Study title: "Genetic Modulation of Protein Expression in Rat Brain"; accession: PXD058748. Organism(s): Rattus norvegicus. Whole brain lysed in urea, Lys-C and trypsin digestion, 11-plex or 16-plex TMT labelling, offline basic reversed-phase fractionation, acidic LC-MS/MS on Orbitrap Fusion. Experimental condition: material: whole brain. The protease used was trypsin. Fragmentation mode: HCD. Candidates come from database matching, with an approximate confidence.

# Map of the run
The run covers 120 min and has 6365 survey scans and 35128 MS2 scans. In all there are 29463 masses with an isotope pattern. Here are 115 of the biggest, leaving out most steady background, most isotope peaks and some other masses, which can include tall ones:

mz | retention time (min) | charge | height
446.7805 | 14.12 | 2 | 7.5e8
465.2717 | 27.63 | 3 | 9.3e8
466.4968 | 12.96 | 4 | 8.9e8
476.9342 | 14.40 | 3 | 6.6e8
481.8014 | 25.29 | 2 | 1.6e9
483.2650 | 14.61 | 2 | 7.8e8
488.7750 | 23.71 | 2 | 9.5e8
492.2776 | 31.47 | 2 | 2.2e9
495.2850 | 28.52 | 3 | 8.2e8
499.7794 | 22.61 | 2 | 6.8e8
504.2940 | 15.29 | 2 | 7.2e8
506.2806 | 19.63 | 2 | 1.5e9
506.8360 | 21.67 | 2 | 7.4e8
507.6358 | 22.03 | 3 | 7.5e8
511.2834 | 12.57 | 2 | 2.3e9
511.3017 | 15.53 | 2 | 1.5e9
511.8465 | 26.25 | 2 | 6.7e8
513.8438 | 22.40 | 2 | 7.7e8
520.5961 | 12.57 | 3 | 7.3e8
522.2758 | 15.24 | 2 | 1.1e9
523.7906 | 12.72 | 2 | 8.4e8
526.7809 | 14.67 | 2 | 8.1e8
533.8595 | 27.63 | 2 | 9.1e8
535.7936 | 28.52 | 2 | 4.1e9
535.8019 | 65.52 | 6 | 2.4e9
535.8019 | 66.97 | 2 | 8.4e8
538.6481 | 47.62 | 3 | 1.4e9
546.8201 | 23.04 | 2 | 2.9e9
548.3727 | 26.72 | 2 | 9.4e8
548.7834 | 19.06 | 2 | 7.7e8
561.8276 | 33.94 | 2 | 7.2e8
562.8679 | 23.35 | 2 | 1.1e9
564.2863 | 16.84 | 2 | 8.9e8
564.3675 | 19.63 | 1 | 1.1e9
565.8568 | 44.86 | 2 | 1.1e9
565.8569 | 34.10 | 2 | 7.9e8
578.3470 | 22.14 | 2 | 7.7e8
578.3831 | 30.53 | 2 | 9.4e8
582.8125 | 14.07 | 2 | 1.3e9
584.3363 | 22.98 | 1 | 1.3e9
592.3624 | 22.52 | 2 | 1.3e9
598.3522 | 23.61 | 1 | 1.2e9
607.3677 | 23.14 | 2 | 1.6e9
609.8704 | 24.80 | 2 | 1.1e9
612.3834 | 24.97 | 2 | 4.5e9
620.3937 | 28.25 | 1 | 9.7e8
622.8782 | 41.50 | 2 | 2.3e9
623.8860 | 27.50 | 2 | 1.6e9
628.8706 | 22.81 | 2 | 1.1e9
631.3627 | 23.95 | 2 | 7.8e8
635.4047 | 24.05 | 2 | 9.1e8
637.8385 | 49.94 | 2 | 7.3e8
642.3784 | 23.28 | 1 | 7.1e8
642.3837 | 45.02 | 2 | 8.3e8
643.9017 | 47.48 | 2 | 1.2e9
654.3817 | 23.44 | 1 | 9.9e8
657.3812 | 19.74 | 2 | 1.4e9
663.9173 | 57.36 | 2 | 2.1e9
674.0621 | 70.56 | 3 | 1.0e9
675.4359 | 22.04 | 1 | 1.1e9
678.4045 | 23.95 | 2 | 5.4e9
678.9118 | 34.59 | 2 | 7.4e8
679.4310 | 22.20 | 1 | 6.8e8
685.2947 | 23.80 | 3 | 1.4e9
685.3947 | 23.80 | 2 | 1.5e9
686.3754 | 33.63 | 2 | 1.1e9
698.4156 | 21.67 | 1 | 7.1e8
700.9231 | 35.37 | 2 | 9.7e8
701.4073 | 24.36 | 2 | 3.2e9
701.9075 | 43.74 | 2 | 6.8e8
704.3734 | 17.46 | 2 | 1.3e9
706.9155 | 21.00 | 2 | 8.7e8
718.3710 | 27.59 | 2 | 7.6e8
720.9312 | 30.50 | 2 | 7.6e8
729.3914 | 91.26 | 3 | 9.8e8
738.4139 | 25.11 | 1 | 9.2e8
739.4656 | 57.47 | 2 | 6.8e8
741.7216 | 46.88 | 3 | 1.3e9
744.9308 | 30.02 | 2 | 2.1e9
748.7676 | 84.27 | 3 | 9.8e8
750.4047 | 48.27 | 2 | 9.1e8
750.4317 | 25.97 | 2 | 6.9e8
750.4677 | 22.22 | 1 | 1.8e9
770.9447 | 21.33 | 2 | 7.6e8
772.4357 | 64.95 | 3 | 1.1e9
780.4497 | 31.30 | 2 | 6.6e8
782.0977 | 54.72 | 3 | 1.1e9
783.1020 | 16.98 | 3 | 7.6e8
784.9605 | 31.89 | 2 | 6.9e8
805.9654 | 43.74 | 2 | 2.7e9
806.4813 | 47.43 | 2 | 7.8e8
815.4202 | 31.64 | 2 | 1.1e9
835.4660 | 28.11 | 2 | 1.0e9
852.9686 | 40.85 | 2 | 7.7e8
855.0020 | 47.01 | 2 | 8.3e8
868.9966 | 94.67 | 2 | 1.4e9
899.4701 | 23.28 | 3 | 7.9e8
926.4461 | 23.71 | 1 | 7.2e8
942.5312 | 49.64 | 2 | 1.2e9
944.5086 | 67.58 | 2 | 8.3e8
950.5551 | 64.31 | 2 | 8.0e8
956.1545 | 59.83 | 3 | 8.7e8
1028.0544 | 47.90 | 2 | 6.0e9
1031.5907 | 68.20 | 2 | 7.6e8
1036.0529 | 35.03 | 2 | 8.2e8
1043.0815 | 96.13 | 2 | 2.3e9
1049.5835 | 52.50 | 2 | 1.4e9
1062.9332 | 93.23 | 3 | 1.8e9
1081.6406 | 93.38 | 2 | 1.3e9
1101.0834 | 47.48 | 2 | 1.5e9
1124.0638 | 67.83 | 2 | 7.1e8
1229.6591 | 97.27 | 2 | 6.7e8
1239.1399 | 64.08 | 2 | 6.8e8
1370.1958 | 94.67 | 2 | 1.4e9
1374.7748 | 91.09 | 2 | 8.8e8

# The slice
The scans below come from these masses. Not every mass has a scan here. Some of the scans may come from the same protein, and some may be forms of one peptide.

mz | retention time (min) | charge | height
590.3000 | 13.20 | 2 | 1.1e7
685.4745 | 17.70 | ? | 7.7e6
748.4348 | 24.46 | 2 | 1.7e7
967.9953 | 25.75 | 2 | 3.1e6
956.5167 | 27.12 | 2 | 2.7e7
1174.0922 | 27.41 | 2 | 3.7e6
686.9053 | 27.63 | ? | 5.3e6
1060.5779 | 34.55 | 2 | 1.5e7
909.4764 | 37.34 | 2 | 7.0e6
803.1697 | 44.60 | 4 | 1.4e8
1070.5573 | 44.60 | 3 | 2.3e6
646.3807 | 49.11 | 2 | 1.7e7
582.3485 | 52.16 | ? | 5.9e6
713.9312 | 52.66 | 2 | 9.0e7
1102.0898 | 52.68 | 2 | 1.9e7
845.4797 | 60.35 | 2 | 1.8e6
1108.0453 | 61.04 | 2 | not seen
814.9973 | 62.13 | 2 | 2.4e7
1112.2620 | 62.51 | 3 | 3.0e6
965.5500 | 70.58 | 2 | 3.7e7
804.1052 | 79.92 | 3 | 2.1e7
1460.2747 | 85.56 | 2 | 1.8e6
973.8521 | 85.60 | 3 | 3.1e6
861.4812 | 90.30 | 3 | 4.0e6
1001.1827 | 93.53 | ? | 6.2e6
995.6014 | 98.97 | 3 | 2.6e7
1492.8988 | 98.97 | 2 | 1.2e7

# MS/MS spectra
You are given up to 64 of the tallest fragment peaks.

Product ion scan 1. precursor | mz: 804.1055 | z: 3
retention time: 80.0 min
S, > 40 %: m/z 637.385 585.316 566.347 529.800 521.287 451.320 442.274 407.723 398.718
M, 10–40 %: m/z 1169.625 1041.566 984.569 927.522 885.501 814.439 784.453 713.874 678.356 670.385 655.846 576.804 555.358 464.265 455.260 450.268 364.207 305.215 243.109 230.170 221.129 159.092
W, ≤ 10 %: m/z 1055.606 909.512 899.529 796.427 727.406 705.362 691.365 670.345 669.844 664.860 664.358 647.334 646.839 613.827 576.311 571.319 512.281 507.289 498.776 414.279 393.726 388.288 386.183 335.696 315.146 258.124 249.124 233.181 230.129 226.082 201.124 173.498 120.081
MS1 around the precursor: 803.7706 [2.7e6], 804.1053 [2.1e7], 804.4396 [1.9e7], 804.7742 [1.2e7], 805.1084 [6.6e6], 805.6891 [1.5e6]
Leading candidate: (tmtpro)-HIDGSLNQWAVTFADK(tmtpro) - 0.99
Ions assigned: 120.081 immonium F | 159.092 immonium W | 201.124 internal-SL | 221.129 internal-TF-CO | 230.129 internal-WA-CO | 243.109 internal-NQ | 249.124 internal-TF | 258.124 internal-WA | 305.215 intact tag | 315.146 internal-QW | 335.696 b3++ | 364.207 b4++ | 386.183 internal-QWA | 398.718 b5-H2O++ | 407.723 b5++ | 414.279 a1 | 442.274 b1 | 451.320 y1 | 455.260 b6-H2O++ | 464.265 b6++ | 512.281 b7-H2O++ | 521.287 b7++ | 555.358 b2 | 566.347 y2 | 576.311 b8-H2O++ | 576.804 b8-NH3++ | 585.316 b8++ | 637.385 y3 | 669.844 b9-NH3++ | 670.345 b9-NH3++ isotope | 670.385 b3 | 678.356 b9++ | 705.362 b10-NH3++ | 713.874 b10++ | 727.406 b4 | 784.453 y4 | 796.427 b5-H2O | 814.439 b5 | 885.501 y5 | 899.529 a6 | 909.512 b6-H2O | 927.522 b6 | 984.569 y6 | 1041.566 b7 | 1055.606 y7 | 1169.625 b8

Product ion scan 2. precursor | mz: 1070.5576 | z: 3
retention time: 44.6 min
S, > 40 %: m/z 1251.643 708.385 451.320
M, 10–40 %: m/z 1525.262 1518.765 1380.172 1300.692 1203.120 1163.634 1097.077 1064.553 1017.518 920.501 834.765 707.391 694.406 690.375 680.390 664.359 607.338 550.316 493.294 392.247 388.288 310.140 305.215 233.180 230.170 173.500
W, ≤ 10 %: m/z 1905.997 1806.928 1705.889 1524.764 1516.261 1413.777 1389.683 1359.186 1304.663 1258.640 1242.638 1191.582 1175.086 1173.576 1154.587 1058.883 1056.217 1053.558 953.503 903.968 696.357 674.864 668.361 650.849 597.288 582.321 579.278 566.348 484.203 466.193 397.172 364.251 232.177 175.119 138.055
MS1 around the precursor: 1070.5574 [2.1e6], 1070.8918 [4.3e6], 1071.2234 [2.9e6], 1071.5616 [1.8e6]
Leading candidate: (tmtpro)-STGGTPPDSSLVTYELHSRPEQDK(tmtpro) - 0.99
Ions assigned: 305.215 intact tag | 310.140 internal-PPD | 364.251 a1 | 392.247 b1 | 397.172 internal-PPDS | 451.320 y1 | 484.203 internal-PPDSS | 493.294 b2 | 550.316 b3 | 566.348 y2 | 582.321 y7++ | 597.288 internal-PPDSSL | 607.338 b4 | 650.849 y8++ | 680.390 a5 | 690.375 b5-H2O | 694.406 y3 | 707.391 y9++ | 708.385 b5 | 903.968 y12++ | 920.501 y5 | 953.503 y13++ | 1017.518 b8 | 1053.558 y15++ | 1064.553 parent-H2O+++ | 1097.077 y16++ | 1154.587 y17++ | 1163.634 y7 | 1173.576 b10-H2O | 1191.582 b10 | 1203.120 y18++ | 1242.638 y19-H2O++ | 1251.643 y19++ | 1258.640 b21++ | 1300.692 y8 | 1304.663 b11 | 1359.186 y22++ | 1380.172 b23++ | 1413.777 y9 | 1705.889 y11 | 1806.928 y12 | 1905.997 y13

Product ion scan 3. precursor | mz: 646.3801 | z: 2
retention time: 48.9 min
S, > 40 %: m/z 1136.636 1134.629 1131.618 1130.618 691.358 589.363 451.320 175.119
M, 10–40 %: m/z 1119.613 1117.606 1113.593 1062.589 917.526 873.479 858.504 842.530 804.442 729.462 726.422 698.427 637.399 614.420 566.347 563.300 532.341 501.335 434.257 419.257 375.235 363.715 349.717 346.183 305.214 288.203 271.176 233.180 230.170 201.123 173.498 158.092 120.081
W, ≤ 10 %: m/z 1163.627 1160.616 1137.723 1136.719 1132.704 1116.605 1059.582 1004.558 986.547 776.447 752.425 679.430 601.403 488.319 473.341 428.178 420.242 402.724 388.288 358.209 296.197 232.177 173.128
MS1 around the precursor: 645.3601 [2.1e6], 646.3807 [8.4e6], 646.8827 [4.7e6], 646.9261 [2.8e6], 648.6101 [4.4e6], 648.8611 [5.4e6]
Leading candidate: (tmtpro)-EEQLLSLR - 0.99
Ions assigned: 158.092 y1-NH3 | 175.119 y1 | 271.176 y2-NH3 | 288.203 y2 | 305.214 intact tag | 358.209 y3-NH3 | 375.235 y3 | 434.257 b1 | 488.319 y4 | 563.300 b2 | 601.403 y5 | 691.358 b3 | 729.462 y6 | 776.447 a4 | 804.442 b4 | 858.504 y7 | 917.526 b5 | 986.547 b6-H2O | 1004.558 b6

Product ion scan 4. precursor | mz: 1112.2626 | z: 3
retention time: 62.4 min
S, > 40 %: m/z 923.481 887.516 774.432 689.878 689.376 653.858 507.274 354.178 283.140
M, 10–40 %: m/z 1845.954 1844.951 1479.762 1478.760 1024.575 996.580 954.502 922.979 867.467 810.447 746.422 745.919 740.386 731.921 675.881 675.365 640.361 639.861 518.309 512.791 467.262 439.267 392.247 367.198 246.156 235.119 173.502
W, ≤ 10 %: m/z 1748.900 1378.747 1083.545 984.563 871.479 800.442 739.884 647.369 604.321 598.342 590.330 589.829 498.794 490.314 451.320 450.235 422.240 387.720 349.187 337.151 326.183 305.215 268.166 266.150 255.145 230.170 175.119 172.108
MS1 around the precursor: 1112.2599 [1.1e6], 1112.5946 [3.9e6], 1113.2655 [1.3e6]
Leading candidate: (tmtpro)-SDPAVLHPGQALPPATPGLQESGPPLQEAR - 0.99
Ions assigned: 175.119 y1 | 235.119 internal-HP | 246.156 y2 | 266.150 internal-PPA | 268.166 internal-PAV | 283.140 internal-PGQ | 305.215 intact tag | 354.178 internal-PGQA | 367.198 internal-PPAT | 392.247 b1 | 467.262 internal-PGQAL | 507.274 b2 | 512.791 b7++ | 518.309 internal-PAVLH | 589.829 b9++ | 590.330 b9++ isotope | 604.321 b3 | 647.369 a4 | 653.858 b10++ | 675.365 b4 | 689.376 b11++ | 689.878 b11++ isotope | 739.884 y14++ | 740.386 y14++ isotope | 745.919 b12++ | 746.422 b12++ isotope | 774.432 b5 | 810.447 y7 | 867.467 y8 | 887.516 b6 | 922.979 y18++ | 954.502 y9 | 996.580 a7 | 1024.575 b7 | 1083.545 y10 | 1478.760 y14 | 1479.762 y14 isotope | 1844.951 y18 | 1845.954 y18 isotope

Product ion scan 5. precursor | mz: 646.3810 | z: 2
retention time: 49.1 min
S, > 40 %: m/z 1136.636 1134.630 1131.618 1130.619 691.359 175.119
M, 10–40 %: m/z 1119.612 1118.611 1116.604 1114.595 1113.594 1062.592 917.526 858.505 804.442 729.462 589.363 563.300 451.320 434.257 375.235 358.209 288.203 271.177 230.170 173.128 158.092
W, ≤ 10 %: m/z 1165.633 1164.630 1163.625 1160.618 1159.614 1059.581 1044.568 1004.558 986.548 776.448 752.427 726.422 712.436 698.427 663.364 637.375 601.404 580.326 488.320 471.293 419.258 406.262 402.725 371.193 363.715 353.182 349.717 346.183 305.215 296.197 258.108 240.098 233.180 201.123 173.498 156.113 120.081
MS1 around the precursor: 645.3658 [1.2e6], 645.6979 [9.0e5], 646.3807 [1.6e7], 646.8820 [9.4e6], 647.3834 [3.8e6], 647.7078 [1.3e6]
The same precursor as scan 3 and at about the same time. Shared peaks include that scan's b6, y1, y2, y3, y4, y5, y6 and y7.
Leading candidate: (tmtpro)-EEQLLSLR - 0.99
Ions assigned: 158.092 y1-NH3 | 175.119 y1 | 271.177 y2-NH3 | 288.203 y2 | 305.215 intact tag | 353.182 internal-EQL-H2O | 358.209 y3-NH3 | 371.193 internal-EQL | 375.235 y3 | 406.262 a1 | 434.257 b1 | 471.293 y4-NH3 | 488.320 y4 | 563.300 b2 | 601.404 y5 | 637.375 parent-H2O++ | 663.364 a3 | 691.359 b3 | 712.436 y6-NH3 | 729.462 y6 | 776.448 a4 | 804.442 b4 | 858.505 y7 | 917.526 b5 | 986.548 b6-H2O | 1004.558 b6

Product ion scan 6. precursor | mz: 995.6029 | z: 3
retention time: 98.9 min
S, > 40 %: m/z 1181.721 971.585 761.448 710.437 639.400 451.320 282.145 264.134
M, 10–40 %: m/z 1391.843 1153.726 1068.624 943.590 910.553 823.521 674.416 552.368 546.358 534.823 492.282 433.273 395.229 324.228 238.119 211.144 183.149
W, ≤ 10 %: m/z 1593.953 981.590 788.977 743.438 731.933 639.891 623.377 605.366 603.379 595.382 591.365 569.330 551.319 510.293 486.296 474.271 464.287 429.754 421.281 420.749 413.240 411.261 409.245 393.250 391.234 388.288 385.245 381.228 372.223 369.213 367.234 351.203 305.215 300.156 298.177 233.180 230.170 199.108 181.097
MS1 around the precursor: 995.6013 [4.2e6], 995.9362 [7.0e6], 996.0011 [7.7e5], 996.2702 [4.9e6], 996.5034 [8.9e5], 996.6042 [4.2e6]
Leading candidate: (tmtpro)-QLQSPLPLPTTLPLLSASIASTK(tmtpro) - 0.99
Ions assigned: 181.097 internal-PT-H2O | 183.149 internal-PL-CO | 199.108 internal-PT | 211.144 internal-PL | 282.145 internal-PTT-H2O | 298.177 internal-SPL | 300.156 internal-PTT | 305.215 intact tag | 324.228 internal-LPL | 385.245 internal-LLSA | 395.229 internal-SPLP | 409.245 internal-PLPT | 411.261 internal-PLLS | 413.240 internal-LPTT | 421.281 internal-PLPL | 433.273 b1 | 451.320 y1 | 510.293 internal-PLPTT | 546.358 b2 | 552.368 y2 | 569.330 internal-PLLSAS | 623.377 internal-PLPTTL | 639.400 y3 | 674.416 b3 | 710.437 y4 | 743.438 b4-H2O | 761.448 b4 | 823.521 y5 | 910.553 y6 | 943.590 a6 | 971.585 b6 | 981.590 y7 | 1153.726 a8 | 1181.721 b8 | 1391.843 y11 | 1593.953 b12

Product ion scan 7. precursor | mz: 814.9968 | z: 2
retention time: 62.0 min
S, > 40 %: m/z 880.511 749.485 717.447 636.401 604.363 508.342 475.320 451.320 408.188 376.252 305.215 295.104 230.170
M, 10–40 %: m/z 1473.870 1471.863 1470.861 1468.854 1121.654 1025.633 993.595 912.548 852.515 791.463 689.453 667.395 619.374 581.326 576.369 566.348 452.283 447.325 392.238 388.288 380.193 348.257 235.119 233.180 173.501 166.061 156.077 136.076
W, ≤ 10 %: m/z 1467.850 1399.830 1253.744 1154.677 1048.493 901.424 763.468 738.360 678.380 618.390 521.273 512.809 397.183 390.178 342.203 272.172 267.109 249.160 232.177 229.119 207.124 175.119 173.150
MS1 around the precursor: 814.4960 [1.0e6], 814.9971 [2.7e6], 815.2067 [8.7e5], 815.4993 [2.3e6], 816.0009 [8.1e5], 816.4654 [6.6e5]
Leading candidate: (tmtpro)-AVELYIQGK(tmtpro) - 0.99
Ions assigned: 136.076 immonium Y | 229.119 internal-VE | 305.215 intact tag | 342.203 internal-VEL | 348.257 a1 | 376.252 b1 | 447.325 a2 | 451.320 y1 | 475.320 b2 | 508.342 y2 | 576.369 a3 | 604.363 b3 | 618.390 y3-H2O | 619.374 y3-NH3 | 636.401 y3 | 689.453 a4 | 717.447 b4 | 749.485 y4 | 852.515 a5 | 880.511 b5 | 912.548 y5 | 993.595 b6 | 1025.633 y6 | 1121.654 b7 | 1154.677 y7 | 1253.744 y8

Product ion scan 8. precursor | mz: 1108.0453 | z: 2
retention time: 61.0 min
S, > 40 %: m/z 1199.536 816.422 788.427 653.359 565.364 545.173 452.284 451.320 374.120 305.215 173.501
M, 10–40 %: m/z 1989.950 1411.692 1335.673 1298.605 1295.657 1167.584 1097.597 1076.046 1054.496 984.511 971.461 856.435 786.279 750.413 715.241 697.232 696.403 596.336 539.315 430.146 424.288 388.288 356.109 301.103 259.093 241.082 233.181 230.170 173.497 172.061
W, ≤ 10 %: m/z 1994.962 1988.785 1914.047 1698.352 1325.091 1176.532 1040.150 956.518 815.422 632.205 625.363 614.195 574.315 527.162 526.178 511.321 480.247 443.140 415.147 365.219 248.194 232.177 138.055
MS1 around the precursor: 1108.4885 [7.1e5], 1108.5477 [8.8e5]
Leading candidate: (tmtpro)-FSGGYPALM(ox)DC(cam)MNK(tmtpro) - 0.99
Ions assigned: 305.215 intact tag | 424.288 a1 | 451.320 y1 | 452.284 b1 | 511.321 a2 | 539.315 b2 | 565.364 y2 | 596.336 b3 | 625.363 a4 | 653.359 b4 | 696.403 y3 | 788.427 a5 | 816.422 b5 | 856.435 y4 | 956.518 a7 | 971.461 y5 | 984.511 b7 | 1054.496 y6-CH4SO | 1076.046 parent-CH4SO++ | 1097.597 b8 | 1167.584 y7-CH4SO | 1295.657 b10-CH4SO | 1335.673 y9-CH4SO

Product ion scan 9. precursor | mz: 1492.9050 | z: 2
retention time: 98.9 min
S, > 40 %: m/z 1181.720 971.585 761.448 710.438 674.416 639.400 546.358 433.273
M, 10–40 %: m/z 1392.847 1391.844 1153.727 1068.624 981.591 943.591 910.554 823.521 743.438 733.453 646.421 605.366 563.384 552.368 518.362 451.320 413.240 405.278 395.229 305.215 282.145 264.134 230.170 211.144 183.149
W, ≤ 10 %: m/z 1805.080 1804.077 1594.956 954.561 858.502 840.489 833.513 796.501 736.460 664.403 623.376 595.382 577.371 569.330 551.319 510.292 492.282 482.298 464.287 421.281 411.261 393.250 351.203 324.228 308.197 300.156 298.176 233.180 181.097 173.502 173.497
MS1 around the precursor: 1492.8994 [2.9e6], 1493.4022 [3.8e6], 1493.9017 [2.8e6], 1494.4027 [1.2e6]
The same neutral mass as scan 6, at another charge and at about the same time. The peaks in common include scan 6's y1, y2, y3, y4, y5, y6, y7 and y11.
Leading candidate: (tmtpro)-QLQSPLPLPTTLPLLSASIASTK(tmtpro) - 0.99
Ions assigned: 183.149 internal-PL-CO | 211.144 internal-PL | 282.145 internal-PTT-H2O | 298.176 internal-SPL | 300.156 internal-PTT | 305.215 intact tag | 308.197 internal-PLP | 324.228 internal-LPL | 395.229 internal-SPLP | 405.278 a1 | 411.261 internal-PLLS | 413.240 internal-LPTT | 421.281 internal-PLPL | 433.273 b1 | 451.320 y1 | 482.298 internal-PLLSA | 510.292 internal-PLPTT | 518.362 a2 | 546.358 b2 | 552.368 y2 | 569.330 internal-PLLSAS | 623.376 internal-PLPTTL | 639.400 y3 | 646.421 a3 | 674.416 b3 | 710.438 y4 | 733.453 a4 | 743.438 b4-H2O | 761.448 b4 | 823.521 y5 | 840.489 b5-H2O | 858.502 b5 | 910.554 y6 | 943.591 a6 | 954.561 b6-NH3 | 971.585 b6 | 981.591 y7 | 1153.727 a8 | 1181.720 b8 | 1391.844 y11 | 1392.847 y11 isotope | 1804.077 b14

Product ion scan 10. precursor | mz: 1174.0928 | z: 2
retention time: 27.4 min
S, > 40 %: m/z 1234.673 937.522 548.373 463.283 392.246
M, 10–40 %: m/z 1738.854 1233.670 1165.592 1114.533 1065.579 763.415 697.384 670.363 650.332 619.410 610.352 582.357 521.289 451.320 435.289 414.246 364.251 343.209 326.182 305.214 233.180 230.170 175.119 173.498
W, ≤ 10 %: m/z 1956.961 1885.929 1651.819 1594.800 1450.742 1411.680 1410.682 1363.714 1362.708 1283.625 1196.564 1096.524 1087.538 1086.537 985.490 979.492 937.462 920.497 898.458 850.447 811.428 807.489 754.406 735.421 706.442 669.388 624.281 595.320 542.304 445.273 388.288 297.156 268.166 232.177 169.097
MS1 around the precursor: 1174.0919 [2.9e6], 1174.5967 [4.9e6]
Leading candidate: (tmtpro)-SEEISESESEETSAPK(tmtpro) - 0.90
Ions assigned: 305.214 intact tag | 364.251 a1 | 392.246 b1 | 451.320 y1 | 521.289 b2 | 548.373 y2 | 619.410 y3 | 650.332 b3 | 706.442 y4 | 735.421 a4 | 763.415 b4 | 807.489 y5 | 850.447 b5 | 979.492 b6 | 1065.579 y7

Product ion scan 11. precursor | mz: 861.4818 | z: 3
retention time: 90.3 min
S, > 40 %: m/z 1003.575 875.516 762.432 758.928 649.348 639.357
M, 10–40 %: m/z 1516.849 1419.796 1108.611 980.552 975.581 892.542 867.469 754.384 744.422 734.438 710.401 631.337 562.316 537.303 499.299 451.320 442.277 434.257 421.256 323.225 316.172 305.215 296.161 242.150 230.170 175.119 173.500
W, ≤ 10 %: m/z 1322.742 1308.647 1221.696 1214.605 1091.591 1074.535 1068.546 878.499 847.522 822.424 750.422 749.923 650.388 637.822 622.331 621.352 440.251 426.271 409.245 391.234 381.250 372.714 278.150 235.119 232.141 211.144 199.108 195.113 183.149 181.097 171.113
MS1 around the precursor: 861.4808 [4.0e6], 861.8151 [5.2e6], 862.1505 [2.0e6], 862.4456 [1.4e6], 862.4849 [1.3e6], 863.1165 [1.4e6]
Leading candidate: (tmtpro)-EQSLLQPPTLQLLNGM(ox)GPLGR - 0.99
Ions assigned: 171.113 internal-LG | 175.119 y1 | 181.097 internal-PT-H2O | 183.149 internal-PL-CO | 195.113 internal-PP | 199.108 internal-PT | 211.144 internal-PL | 232.141 y2 | 242.150 internal-LQ | 278.150 internal-PPT-H2O | 296.161 internal-PPT | 305.215 intact tag | 409.245 internal-PPTL | 434.257 b1 | 440.251 internal-PTLQ | 442.277 y4 | 499.299 y5 | 537.303 internal-PPTLQ | 562.316 b2 | 621.352 a3 | 631.337 b3-H2O | 639.357 y7-CH4SO | 649.348 b3 | 650.388 internal-PPTLQL | 734.438 a4 | 744.422 b4-H2O | 762.432 b4 | 847.522 a5 | 875.516 b5 | 975.581 a6 | 1003.575 b6

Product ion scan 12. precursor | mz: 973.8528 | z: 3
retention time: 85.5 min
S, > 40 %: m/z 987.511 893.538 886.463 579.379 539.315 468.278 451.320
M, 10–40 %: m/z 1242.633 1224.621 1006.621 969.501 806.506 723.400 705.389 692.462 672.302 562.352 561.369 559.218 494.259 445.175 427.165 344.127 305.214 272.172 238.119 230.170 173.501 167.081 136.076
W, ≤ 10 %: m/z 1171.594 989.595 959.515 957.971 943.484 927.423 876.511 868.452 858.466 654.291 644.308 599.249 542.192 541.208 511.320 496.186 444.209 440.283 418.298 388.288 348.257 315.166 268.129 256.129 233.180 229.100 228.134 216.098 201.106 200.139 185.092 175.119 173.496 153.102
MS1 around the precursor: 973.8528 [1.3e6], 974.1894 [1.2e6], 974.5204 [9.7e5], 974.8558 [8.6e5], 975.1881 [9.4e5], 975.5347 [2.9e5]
Leading candidate: (tmtpro)-YAPSYTPSAPMDTNLLSNIQK(tmtpro) - 0.99
Ions assigned: 136.076 immonium Y | 167.081 internal-PS-H2O | 185.092 internal-PS | 200.139 internal-NL-CO | 201.106 internal-PM-CO | 216.098 internal-TN | 228.134 internal-NL | 229.100 internal-PM | 238.119 internal-APS-H2O | 256.129 internal-APS | 305.214 intact tag | 315.166 internal-LSN | 344.127 internal-PMD | 440.283 a1 | 444.209 internal-DTNL | 445.175 internal-PMDT | 451.320 y1 | 468.278 b1 | 511.320 a2 | 539.315 b2 | 559.218 internal-PMDTN | 561.369 y2-H2O | 562.352 y2-NH3 | 579.379 y2 | 599.249 internal-PSAPMD | 672.302 internal-PMDTNL | 692.462 y3 | 705.389 b4-H2O | 723.400 b4 | 806.506 y4 | 858.466 a5 | 868.452 b5-H2O | 876.511 y5-NH3 | 886.463 b5 | 893.538 y5 | 959.515 a6 | 969.501 b6-H2O | 987.511 b6 | 989.595 y6-NH3 | 1006.621 y6 | 1171.594 b8 | 1224.621 b9-H2O | 1242.633 b9

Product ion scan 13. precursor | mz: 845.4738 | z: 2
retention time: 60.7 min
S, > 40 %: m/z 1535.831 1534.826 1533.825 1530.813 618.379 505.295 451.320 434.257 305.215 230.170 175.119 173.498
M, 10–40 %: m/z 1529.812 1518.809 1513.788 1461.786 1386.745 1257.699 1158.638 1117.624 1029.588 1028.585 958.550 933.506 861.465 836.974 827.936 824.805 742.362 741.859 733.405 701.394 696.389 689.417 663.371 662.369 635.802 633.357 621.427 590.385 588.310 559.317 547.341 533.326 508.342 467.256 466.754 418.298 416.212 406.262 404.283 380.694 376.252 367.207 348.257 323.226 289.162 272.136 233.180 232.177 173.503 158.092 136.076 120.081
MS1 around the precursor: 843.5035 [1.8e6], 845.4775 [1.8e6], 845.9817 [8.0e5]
Leading candidate: (tmtpro)-EVEAQALALATNR - 0.99
Ions assigned: 158.092 y1-NH3 | 175.119 y1 | 272.136 y2-NH3 | 289.162 y2 | 305.215 intact tag | 406.262 a1 | 434.257 b1 | 533.326 b2 | 662.369 b3 | 733.405 b4 | 861.465 b5 | 1028.585 y10

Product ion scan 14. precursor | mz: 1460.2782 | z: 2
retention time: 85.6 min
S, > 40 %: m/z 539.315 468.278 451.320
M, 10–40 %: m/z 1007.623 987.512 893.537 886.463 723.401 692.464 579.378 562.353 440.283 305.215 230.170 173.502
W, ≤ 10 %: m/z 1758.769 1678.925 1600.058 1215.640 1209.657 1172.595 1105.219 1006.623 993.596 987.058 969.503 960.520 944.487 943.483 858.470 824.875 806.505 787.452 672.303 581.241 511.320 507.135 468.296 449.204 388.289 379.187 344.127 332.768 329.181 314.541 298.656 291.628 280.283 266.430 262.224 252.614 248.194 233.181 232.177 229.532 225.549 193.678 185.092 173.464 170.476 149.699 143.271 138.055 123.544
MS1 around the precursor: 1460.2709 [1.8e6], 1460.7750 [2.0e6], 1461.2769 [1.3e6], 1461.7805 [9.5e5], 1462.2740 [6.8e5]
Same neutral mass as scan 12, in a different charge state and at about the same time. Recurring here: scan 12's b5, b6, y1, y2, y3, y4, y5 and y6.
Leading candidate: (tmtpro)-YAPSYTPSAPMDTNLLSNIQK(tmtpro) - 0.99
Ions assigned: 185.092 internal-PS | 305.215 intact tag | 329.181 internal-TNL | 344.127 internal-PMD | 440.283 a1 | 449.204 internal-PSYT | 451.320 y1 | 468.278 b1 | 511.320 a2 | 539.315 b2 | 562.353 y2-NH3 | 579.378 y2 | 672.303 internal-PMDTNL | 692.464 y3 | 723.401 b4 | 806.505 y4 | 858.470 a5 | 886.463 b5 | 893.537 y5 | 969.503 b6-H2O | 987.512 b6 | 1006.623 y6 | 1007.623 y6 isotope

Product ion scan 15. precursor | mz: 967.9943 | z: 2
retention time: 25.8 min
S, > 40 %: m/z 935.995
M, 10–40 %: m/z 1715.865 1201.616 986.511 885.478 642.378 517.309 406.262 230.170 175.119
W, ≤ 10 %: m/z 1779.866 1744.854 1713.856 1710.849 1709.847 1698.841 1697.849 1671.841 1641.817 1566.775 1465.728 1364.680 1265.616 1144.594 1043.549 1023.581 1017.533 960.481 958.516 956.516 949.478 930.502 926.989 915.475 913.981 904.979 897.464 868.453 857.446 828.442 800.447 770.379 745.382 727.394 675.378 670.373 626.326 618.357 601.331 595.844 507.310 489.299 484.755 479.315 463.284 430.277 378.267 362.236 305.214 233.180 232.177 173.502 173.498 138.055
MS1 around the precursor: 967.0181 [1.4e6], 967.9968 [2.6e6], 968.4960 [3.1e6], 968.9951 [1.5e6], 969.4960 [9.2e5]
Leading candidate: (tmtpro)-TTYGTSAPSM(ox)TSAALR - 0.99
Ions assigned: 175.119 y1 | 305.214 intact tag | 378.267 a1 | 406.262 b1 | 430.277 y4 | 479.315 a2 | 489.299 b2-H2O | 507.310 b2 | 517.309 y5 | 601.331 y6-NH3 | 618.357 y6 | 642.378 a3 | 670.373 b3 | 727.394 b4 | 800.447 a5 | 828.442 b5 | 885.478 y9-CH4SO | 897.464 b6-H2O | 915.475 b6 | 935.995 parent-CH4SO++ | 949.478 y9 | 956.516 y10-CH4SO | 958.516 a7 | 986.511 b7 | 1043.549 y11-CH4SO | 1144.594 y12-CH4SO | 1201.616 y13-CH4SO | 1265.616 y13 | 1364.680 y14-CH4SO | 1465.728 y15-CH4SO

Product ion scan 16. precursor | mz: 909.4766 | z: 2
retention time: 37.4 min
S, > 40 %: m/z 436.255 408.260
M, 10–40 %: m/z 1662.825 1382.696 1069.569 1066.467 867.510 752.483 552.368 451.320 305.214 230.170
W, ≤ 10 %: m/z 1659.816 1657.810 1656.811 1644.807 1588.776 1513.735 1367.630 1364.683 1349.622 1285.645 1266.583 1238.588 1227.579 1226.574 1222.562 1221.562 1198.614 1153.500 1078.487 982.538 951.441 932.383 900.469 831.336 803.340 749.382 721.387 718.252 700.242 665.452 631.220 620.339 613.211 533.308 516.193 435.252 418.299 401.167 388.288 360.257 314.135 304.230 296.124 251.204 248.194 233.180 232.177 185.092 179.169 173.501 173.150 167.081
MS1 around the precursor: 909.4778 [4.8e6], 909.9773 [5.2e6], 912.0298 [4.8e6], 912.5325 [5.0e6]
Leading candidate: (tmtpro)-MPSESDDSLTK(tmtpro) - 0.99
Ions assigned: 167.081 internal-PS-H2O | 185.092 internal-PS | 296.124 internal-PSE-H2O | 305.214 intact tag | 314.135 internal-PSE | 401.167 internal-PSES | 408.260 a1 | 436.255 b1 | 451.320 y1 | 516.193 internal-PSESD | 533.308 b2 | 552.368 y2 | 620.339 b3 | 631.220 internal-PSESDD | 665.452 y3 | 721.387 a4 | 749.382 b4 | 752.483 y4 | 867.510 y5 | 900.469 parent-H2O++ | 951.441 b6 | 982.538 y6 | 1066.467 b7 | 1069.569 y7 | 1153.500 b8 | 1198.614 y8 | 1238.588 a9 | 1266.583 b9 | 1285.645 y9 | 1349.622 b10-H2O | 1364.683 y10-H2O | 1367.630 b10 | 1382.696 y10

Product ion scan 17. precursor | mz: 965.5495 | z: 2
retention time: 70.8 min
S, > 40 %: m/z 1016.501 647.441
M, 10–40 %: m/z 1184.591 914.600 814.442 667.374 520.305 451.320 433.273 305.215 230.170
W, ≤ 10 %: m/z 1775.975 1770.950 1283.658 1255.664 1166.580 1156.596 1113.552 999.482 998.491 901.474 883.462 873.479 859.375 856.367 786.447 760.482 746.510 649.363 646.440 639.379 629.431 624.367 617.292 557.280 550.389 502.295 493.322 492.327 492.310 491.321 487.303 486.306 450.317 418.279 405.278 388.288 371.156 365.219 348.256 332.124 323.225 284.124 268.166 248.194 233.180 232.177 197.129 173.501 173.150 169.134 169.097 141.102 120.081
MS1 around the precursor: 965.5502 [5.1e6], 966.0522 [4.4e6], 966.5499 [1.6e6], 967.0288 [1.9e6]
Leading candidate: (tmtpro)-QSFFSDPAVPVK(tmtpro) - 0.99
Ions assigned: 120.081 immonium F | 141.102 internal-PA-CO | 169.097 internal-PA | 169.134 internal-VP-CO | 197.129 internal-VP | 268.166 internal-PAV | 284.124 internal-DPA | 305.215 intact tag | 365.219 internal-PAVP | 371.156 internal-SDPA | 405.278 a1 | 433.273 b1 | 451.320 y1 | 492.310 a2 | 502.295 b2-H2O | 520.305 b2 | 550.389 y2 | 629.431 y3-H2O | 639.379 a3 | 647.441 y3 | 649.363 b3-H2O | 667.374 b3 | 746.510 y4 | 786.447 a4 | 814.442 b4 | 873.479 a5 | 883.462 b5-H2O | 901.474 b5 | 914.600 y6 | 998.491 b6-H2O | 999.482 b6-NH3 | 1016.501 b6 | 1113.552 b7 | 1156.596 a8 | 1166.580 b8-H2O | 1184.591 b8 | 1255.664 a9 | 1283.658 b9

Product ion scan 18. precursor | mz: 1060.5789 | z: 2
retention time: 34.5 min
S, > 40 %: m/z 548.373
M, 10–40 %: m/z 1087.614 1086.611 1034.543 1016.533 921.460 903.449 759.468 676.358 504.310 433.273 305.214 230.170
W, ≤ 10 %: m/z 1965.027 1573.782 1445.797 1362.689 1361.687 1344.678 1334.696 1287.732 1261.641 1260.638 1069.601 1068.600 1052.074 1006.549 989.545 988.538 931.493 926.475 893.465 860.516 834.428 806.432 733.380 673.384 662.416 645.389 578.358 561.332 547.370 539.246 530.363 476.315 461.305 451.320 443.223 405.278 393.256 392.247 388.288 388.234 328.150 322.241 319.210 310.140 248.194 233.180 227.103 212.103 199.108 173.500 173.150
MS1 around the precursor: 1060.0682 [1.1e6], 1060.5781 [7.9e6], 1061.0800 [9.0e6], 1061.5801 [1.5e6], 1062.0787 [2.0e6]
Leading candidate: (tmtpro)-QAGDGTSLPETPNPK(tmtpro) - 0.99
Ions assigned: 199.108 internal-TP | 212.103 internal-PN | 227.103 internal-PE | 305.214 intact tag | 310.140 internal-PET-H2O | 328.150 internal-PET | 405.278 a1 | 433.273 b1 | 451.320 y1 | 476.315 a2 | 504.310 b2 | 530.363 y2-H2O | 539.246 internal-PETPN | 548.373 y2 | 561.332 b3 | 645.389 y3-NH3 | 662.416 y3 | 676.358 b4 | 733.380 b5 | 759.468 y4 | 806.432 a6 | 834.428 b6 | 860.516 y5 | 893.465 a7 | 903.449 b7-H2O | 921.460 b7 | 1006.549 a8 | 1016.533 b8-H2O | 1034.543 b8 | 1052.074 parent-NH3++ | 1068.600 y7-H2O | 1069.601 y7-H2O isotope | 1086.611 y7 | 1087.614 y7 isotope | 1260.638 b10 | 1361.687 b11 | 1362.689 b11 isotope

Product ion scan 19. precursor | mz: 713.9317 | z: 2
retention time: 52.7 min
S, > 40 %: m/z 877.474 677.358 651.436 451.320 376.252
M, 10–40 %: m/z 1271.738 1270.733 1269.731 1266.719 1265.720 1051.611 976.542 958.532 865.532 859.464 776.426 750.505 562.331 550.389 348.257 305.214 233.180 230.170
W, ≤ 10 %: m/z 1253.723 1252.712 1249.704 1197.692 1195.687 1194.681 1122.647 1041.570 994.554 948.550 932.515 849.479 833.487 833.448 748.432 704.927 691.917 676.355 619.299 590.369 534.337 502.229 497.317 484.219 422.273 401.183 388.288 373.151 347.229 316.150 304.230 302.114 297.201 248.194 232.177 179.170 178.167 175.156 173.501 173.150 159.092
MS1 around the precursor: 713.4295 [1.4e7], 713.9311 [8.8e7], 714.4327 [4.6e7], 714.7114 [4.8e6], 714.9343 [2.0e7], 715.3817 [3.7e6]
Leading candidate: (tmtpro)-AWDVTVK(tmtpro) - 0.99
Ions assigned: 159.092 immonium W | 302.114 internal-WD | 305.214 intact tag | 316.150 internal-DVT | 348.257 a1 | 376.252 b1 | 401.183 internal-WDV | 451.320 y1 | 502.229 internal-WDVT | 534.337 a2 | 550.389 y2 | 562.331 b2 | 651.436 y3 | 677.358 b3 | 704.927 parent-H2O++ | 748.432 a4 | 750.505 y4 | 776.426 b4 | 849.479 a5 | 859.464 b5-H2O | 865.532 y5 | 877.474 b5 | 948.550 a6 | 958.532 b6-H2O | 976.542 b6 | 1051.611 y6

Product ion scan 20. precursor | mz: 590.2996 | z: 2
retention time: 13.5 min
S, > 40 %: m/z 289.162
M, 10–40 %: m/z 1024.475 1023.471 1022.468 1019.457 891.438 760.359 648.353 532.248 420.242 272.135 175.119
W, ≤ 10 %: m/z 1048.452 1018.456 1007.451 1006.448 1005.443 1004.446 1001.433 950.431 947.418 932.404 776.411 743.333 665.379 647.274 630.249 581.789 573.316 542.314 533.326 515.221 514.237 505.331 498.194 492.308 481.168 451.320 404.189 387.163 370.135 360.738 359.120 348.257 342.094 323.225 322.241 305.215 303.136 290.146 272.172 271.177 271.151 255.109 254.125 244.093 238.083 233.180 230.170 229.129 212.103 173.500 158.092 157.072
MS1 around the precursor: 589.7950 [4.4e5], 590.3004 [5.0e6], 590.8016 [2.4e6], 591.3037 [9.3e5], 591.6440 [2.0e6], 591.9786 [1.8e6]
Leading candidate: (tmtpro)-DIDQDNR - 0.99
Ions assigned: 158.092 y1-NH3 | 175.119 y1 | 244.093 internal-DQ | 271.151 y2-H2O | 272.135 y2-NH3 | 289.162 y2 | 305.215 intact tag | 359.120 internal-DQD | 387.163 y3-NH3 | 404.189 y3 | 420.242 b1 | 505.331 a2 | 514.237 y4-H2O | 515.221 y4-NH3 | 532.248 y4 | 533.326 b2 | 581.789 parent-NH3++ | 630.249 y5-NH3 | 647.274 y5 | 648.353 b3 | 743.333 y6-NH3 | 760.359 y6 | 776.411 b4 | 891.438 b5

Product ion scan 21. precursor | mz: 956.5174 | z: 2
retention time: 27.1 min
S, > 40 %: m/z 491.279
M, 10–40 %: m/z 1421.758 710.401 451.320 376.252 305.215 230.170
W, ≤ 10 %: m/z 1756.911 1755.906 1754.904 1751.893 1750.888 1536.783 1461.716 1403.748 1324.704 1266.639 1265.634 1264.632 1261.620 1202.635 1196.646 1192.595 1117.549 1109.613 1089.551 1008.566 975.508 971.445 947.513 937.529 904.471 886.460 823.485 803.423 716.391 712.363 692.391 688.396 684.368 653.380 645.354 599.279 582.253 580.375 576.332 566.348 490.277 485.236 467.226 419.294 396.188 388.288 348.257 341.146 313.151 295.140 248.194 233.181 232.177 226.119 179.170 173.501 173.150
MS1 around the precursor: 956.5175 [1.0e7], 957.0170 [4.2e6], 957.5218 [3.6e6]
Leading candidate: (tmtpro)-ADPGASTANIGSDK(tmtpro) - 0.99
Ions assigned: 226.119 internal-PGA | 305.215 intact tag | 313.151 internal-PGAS | 341.146 internal-DPGA | 348.257 a1 | 376.252 b1 | 451.320 y1 | 485.236 internal-PGASTA | 491.279 b2 | 566.348 y2 | 645.354 b4 | 653.380 y3 | 688.396 a5 | 692.391 y4-H2O | 710.401 y4 | 716.391 b5 | 803.423 b6 | 823.485 y5 | 886.460 b7-H2O | 904.471 b7 | 937.529 y6 | 947.513 parent-H2O++ | 975.508 b8 | 1008.566 y7 | 1089.551 b9 | 1109.613 y8 | 1196.646 y9 | 1202.635 b10 | 1324.704 y11 | 1403.748 y12-H2O | 1421.758 y12 | 1461.716 b13 | 1536.783 y13

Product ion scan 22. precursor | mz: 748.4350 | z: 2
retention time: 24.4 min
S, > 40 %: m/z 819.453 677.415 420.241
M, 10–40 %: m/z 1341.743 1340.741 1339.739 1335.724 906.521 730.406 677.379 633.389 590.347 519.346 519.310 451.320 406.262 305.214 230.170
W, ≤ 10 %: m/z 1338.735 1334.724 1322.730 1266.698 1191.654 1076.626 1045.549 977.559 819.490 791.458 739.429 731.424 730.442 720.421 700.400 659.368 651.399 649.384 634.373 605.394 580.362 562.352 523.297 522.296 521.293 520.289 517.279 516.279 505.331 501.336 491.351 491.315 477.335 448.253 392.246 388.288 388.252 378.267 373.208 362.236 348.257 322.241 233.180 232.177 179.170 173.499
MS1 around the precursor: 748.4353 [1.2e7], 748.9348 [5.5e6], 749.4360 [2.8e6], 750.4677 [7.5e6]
Leading candidate: (tmtpro)-DVASAAPEK(tmtpro) - 0.99
Ions assigned: 305.214 intact tag | 392.246 a1 | 420.241 b1 | 451.320 y1 | 491.315 a2 | 519.310 b2 | 562.352 a3 | 580.362 y2 | 590.347 b3 | 649.384 a4 | 659.368 b4-H2O | 677.379 b4 | 677.415 y3 | 730.406 b5-H2O | 730.442 y4-H2O | 731.424 y4-NH3 | 739.429 parent-H2O++ | 791.458 a6 | 819.453 b6 | 819.490 y5 | 906.521 y6 | 977.559 y7 | 1045.549 b8 | 1076.626 y8

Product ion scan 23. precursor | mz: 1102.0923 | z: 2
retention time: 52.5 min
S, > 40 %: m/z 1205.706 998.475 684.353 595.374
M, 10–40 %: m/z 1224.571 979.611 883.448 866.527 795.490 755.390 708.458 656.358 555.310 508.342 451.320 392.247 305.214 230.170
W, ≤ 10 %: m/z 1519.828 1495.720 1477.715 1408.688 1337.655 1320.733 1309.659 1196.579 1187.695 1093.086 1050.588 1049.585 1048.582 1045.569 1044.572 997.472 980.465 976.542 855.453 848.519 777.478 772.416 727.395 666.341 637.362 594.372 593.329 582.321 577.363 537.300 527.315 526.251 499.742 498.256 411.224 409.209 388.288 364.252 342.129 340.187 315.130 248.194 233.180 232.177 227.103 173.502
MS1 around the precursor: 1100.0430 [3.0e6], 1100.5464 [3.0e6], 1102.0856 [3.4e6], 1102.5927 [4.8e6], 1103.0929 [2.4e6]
Leading candidate: (tmtpro)-SYEAQDPEIASLSGK(tmtpro) - 0.99
Ions assigned: 227.103 internal-PE | 305.214 intact tag | 315.130 internal-AQD | 340.187 internal-PEI | 342.129 internal-DPE | 364.252 a1 | 392.247 b1 | 411.224 internal-PEIA | 451.320 y1 | 498.256 internal-PEIAS | 508.342 y2 | 527.315 a2 | 537.300 b2-H2O | 555.310 b2 | 577.363 y3-H2O | 595.374 y3 | 656.358 a3 | 666.341 b3-H2O | 684.353 b3 | 708.458 y4 | 727.395 a4 | 755.390 b4 | 777.478 y5-H2O | 795.490 y5 | 848.519 y6-H2O | 855.453 a5 | 866.527 y6 | 883.448 b5 | 979.611 y7 | 980.465 b6-H2O | 998.475 b6 | 1093.086 parent-H2O++ | 1187.695 y9-H2O | 1196.579 a8 | 1205.706 y9 | 1224.571 b8 | 1309.659 a9 | 1320.733 y10 | 1337.655 b9 | 1408.688 b10 | 1477.715 b11-H2O | 1495.720 b11 | 1519.828 y12

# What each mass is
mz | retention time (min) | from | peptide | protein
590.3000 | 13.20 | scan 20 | (tmtpro)-DIDQDNR | Atn1 (or a close relative)
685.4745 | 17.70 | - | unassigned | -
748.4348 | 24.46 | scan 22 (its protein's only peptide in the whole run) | (tmtpro)-DVASAAPEK(tmtpro) | Poldip2 (rests on one peptide)
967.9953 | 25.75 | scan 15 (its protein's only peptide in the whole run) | (tmtpro)-TTYGTSAPSM(ox)TSAALR | Akr7a2 (rests on one peptide)
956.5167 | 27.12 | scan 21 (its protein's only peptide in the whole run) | (tmtpro)-ADPGASTANIGSDK(tmtpro) | Ccdc43 (rests on one peptide)
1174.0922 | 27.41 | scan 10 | (tmtpro)-SEEISESESEETSAPK(tmtpro) | Atn1
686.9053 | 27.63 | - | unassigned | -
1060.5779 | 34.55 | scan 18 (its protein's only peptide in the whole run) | (tmtpro)-QAGDGTSLPETPNPK(tmtpro) | Grid2ip (rests on one peptide)
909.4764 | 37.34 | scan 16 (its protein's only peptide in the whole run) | (tmtpro)-MPSESDDSLTK(tmtpro) | Ralgapa1 (rests on one peptide)
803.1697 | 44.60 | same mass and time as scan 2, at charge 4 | (tmtpro)-STGGTPPDSSLVTYELHSRPEQDK(tmtpro) | Dctn2
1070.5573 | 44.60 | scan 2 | (tmtpro)-STGGTPPDSSLVTYELHSRPEQDK(tmtpro) | Dctn2
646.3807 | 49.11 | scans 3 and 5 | (tmtpro)-EEQLLSLR | Lzts3
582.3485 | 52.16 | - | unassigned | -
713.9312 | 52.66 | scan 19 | (tmtpro)-AWDVTVK(tmtpro) | Pygm
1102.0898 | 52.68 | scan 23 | (tmtpro)-SYEAQDPEIASLSGK(tmtpro) | Atn1
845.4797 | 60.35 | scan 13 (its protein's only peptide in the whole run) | (tmtpro)-EVEAQALALATNR | Nop9 (rests on one peptide)
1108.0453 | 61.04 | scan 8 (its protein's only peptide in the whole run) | (tmtpro)-FSGGYPALM(ox)DC(cam)MNK(tmtpro) | Nipsnap1 (rests on one peptide)
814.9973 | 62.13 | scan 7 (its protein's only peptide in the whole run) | (tmtpro)-AVELYIQGK(tmtpro) | Cacna2d1 (rests on one peptide)
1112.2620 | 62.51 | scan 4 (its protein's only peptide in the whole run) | (tmtpro)-SDPAVLHPGQALPPATPGLQESGPPLQEAR | Sec16a (rests on one peptide)
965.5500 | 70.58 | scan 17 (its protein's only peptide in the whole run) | (tmtpro)-QSFFSDPAVPVK(tmtpro) | Gabbr1 (rests on one peptide)
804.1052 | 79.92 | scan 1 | (tmtpro)-HIDGSLNQWAVTFADK(tmtpro) | Dmxl2
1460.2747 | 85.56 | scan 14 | (tmtpro)-YAPSYTPSAPMDTNLLSNIQK(tmtpro) | Vps51
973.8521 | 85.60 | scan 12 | (tmtpro)-YAPSYTPSAPMDTNLLSNIQK(tmtpro) | Vps51
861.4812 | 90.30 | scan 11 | (tmtpro)-EQSLLQPPTLQLLNGM(ox)GPLGR | Sik3
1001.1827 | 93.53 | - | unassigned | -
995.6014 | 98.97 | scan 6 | (tmtpro)-QLQSPLPLPTTLPLLSASIASTK(tmtpro) | Dmxl2
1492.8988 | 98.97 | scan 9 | (tmtpro)-QLQSPLPLPTTLPLLSASIASTK(tmtpro) | Dmxl2

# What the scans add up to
- Scans 1, 6 and 9: 2 peptides of Dmx-like 2 (Dmxl2, F1M3W5). These scans cover residues 616-631 and 2191-2213 of its 3056 residues.
- Scans 10, 20 and 23: 3 peptides of Atrophin 1 (Atn1, A0ABK0M558). These scans cover residues 73-88, 122-128 and 1228-1242 of its 1267 residues. 1 of the peptides could also come from a close relative.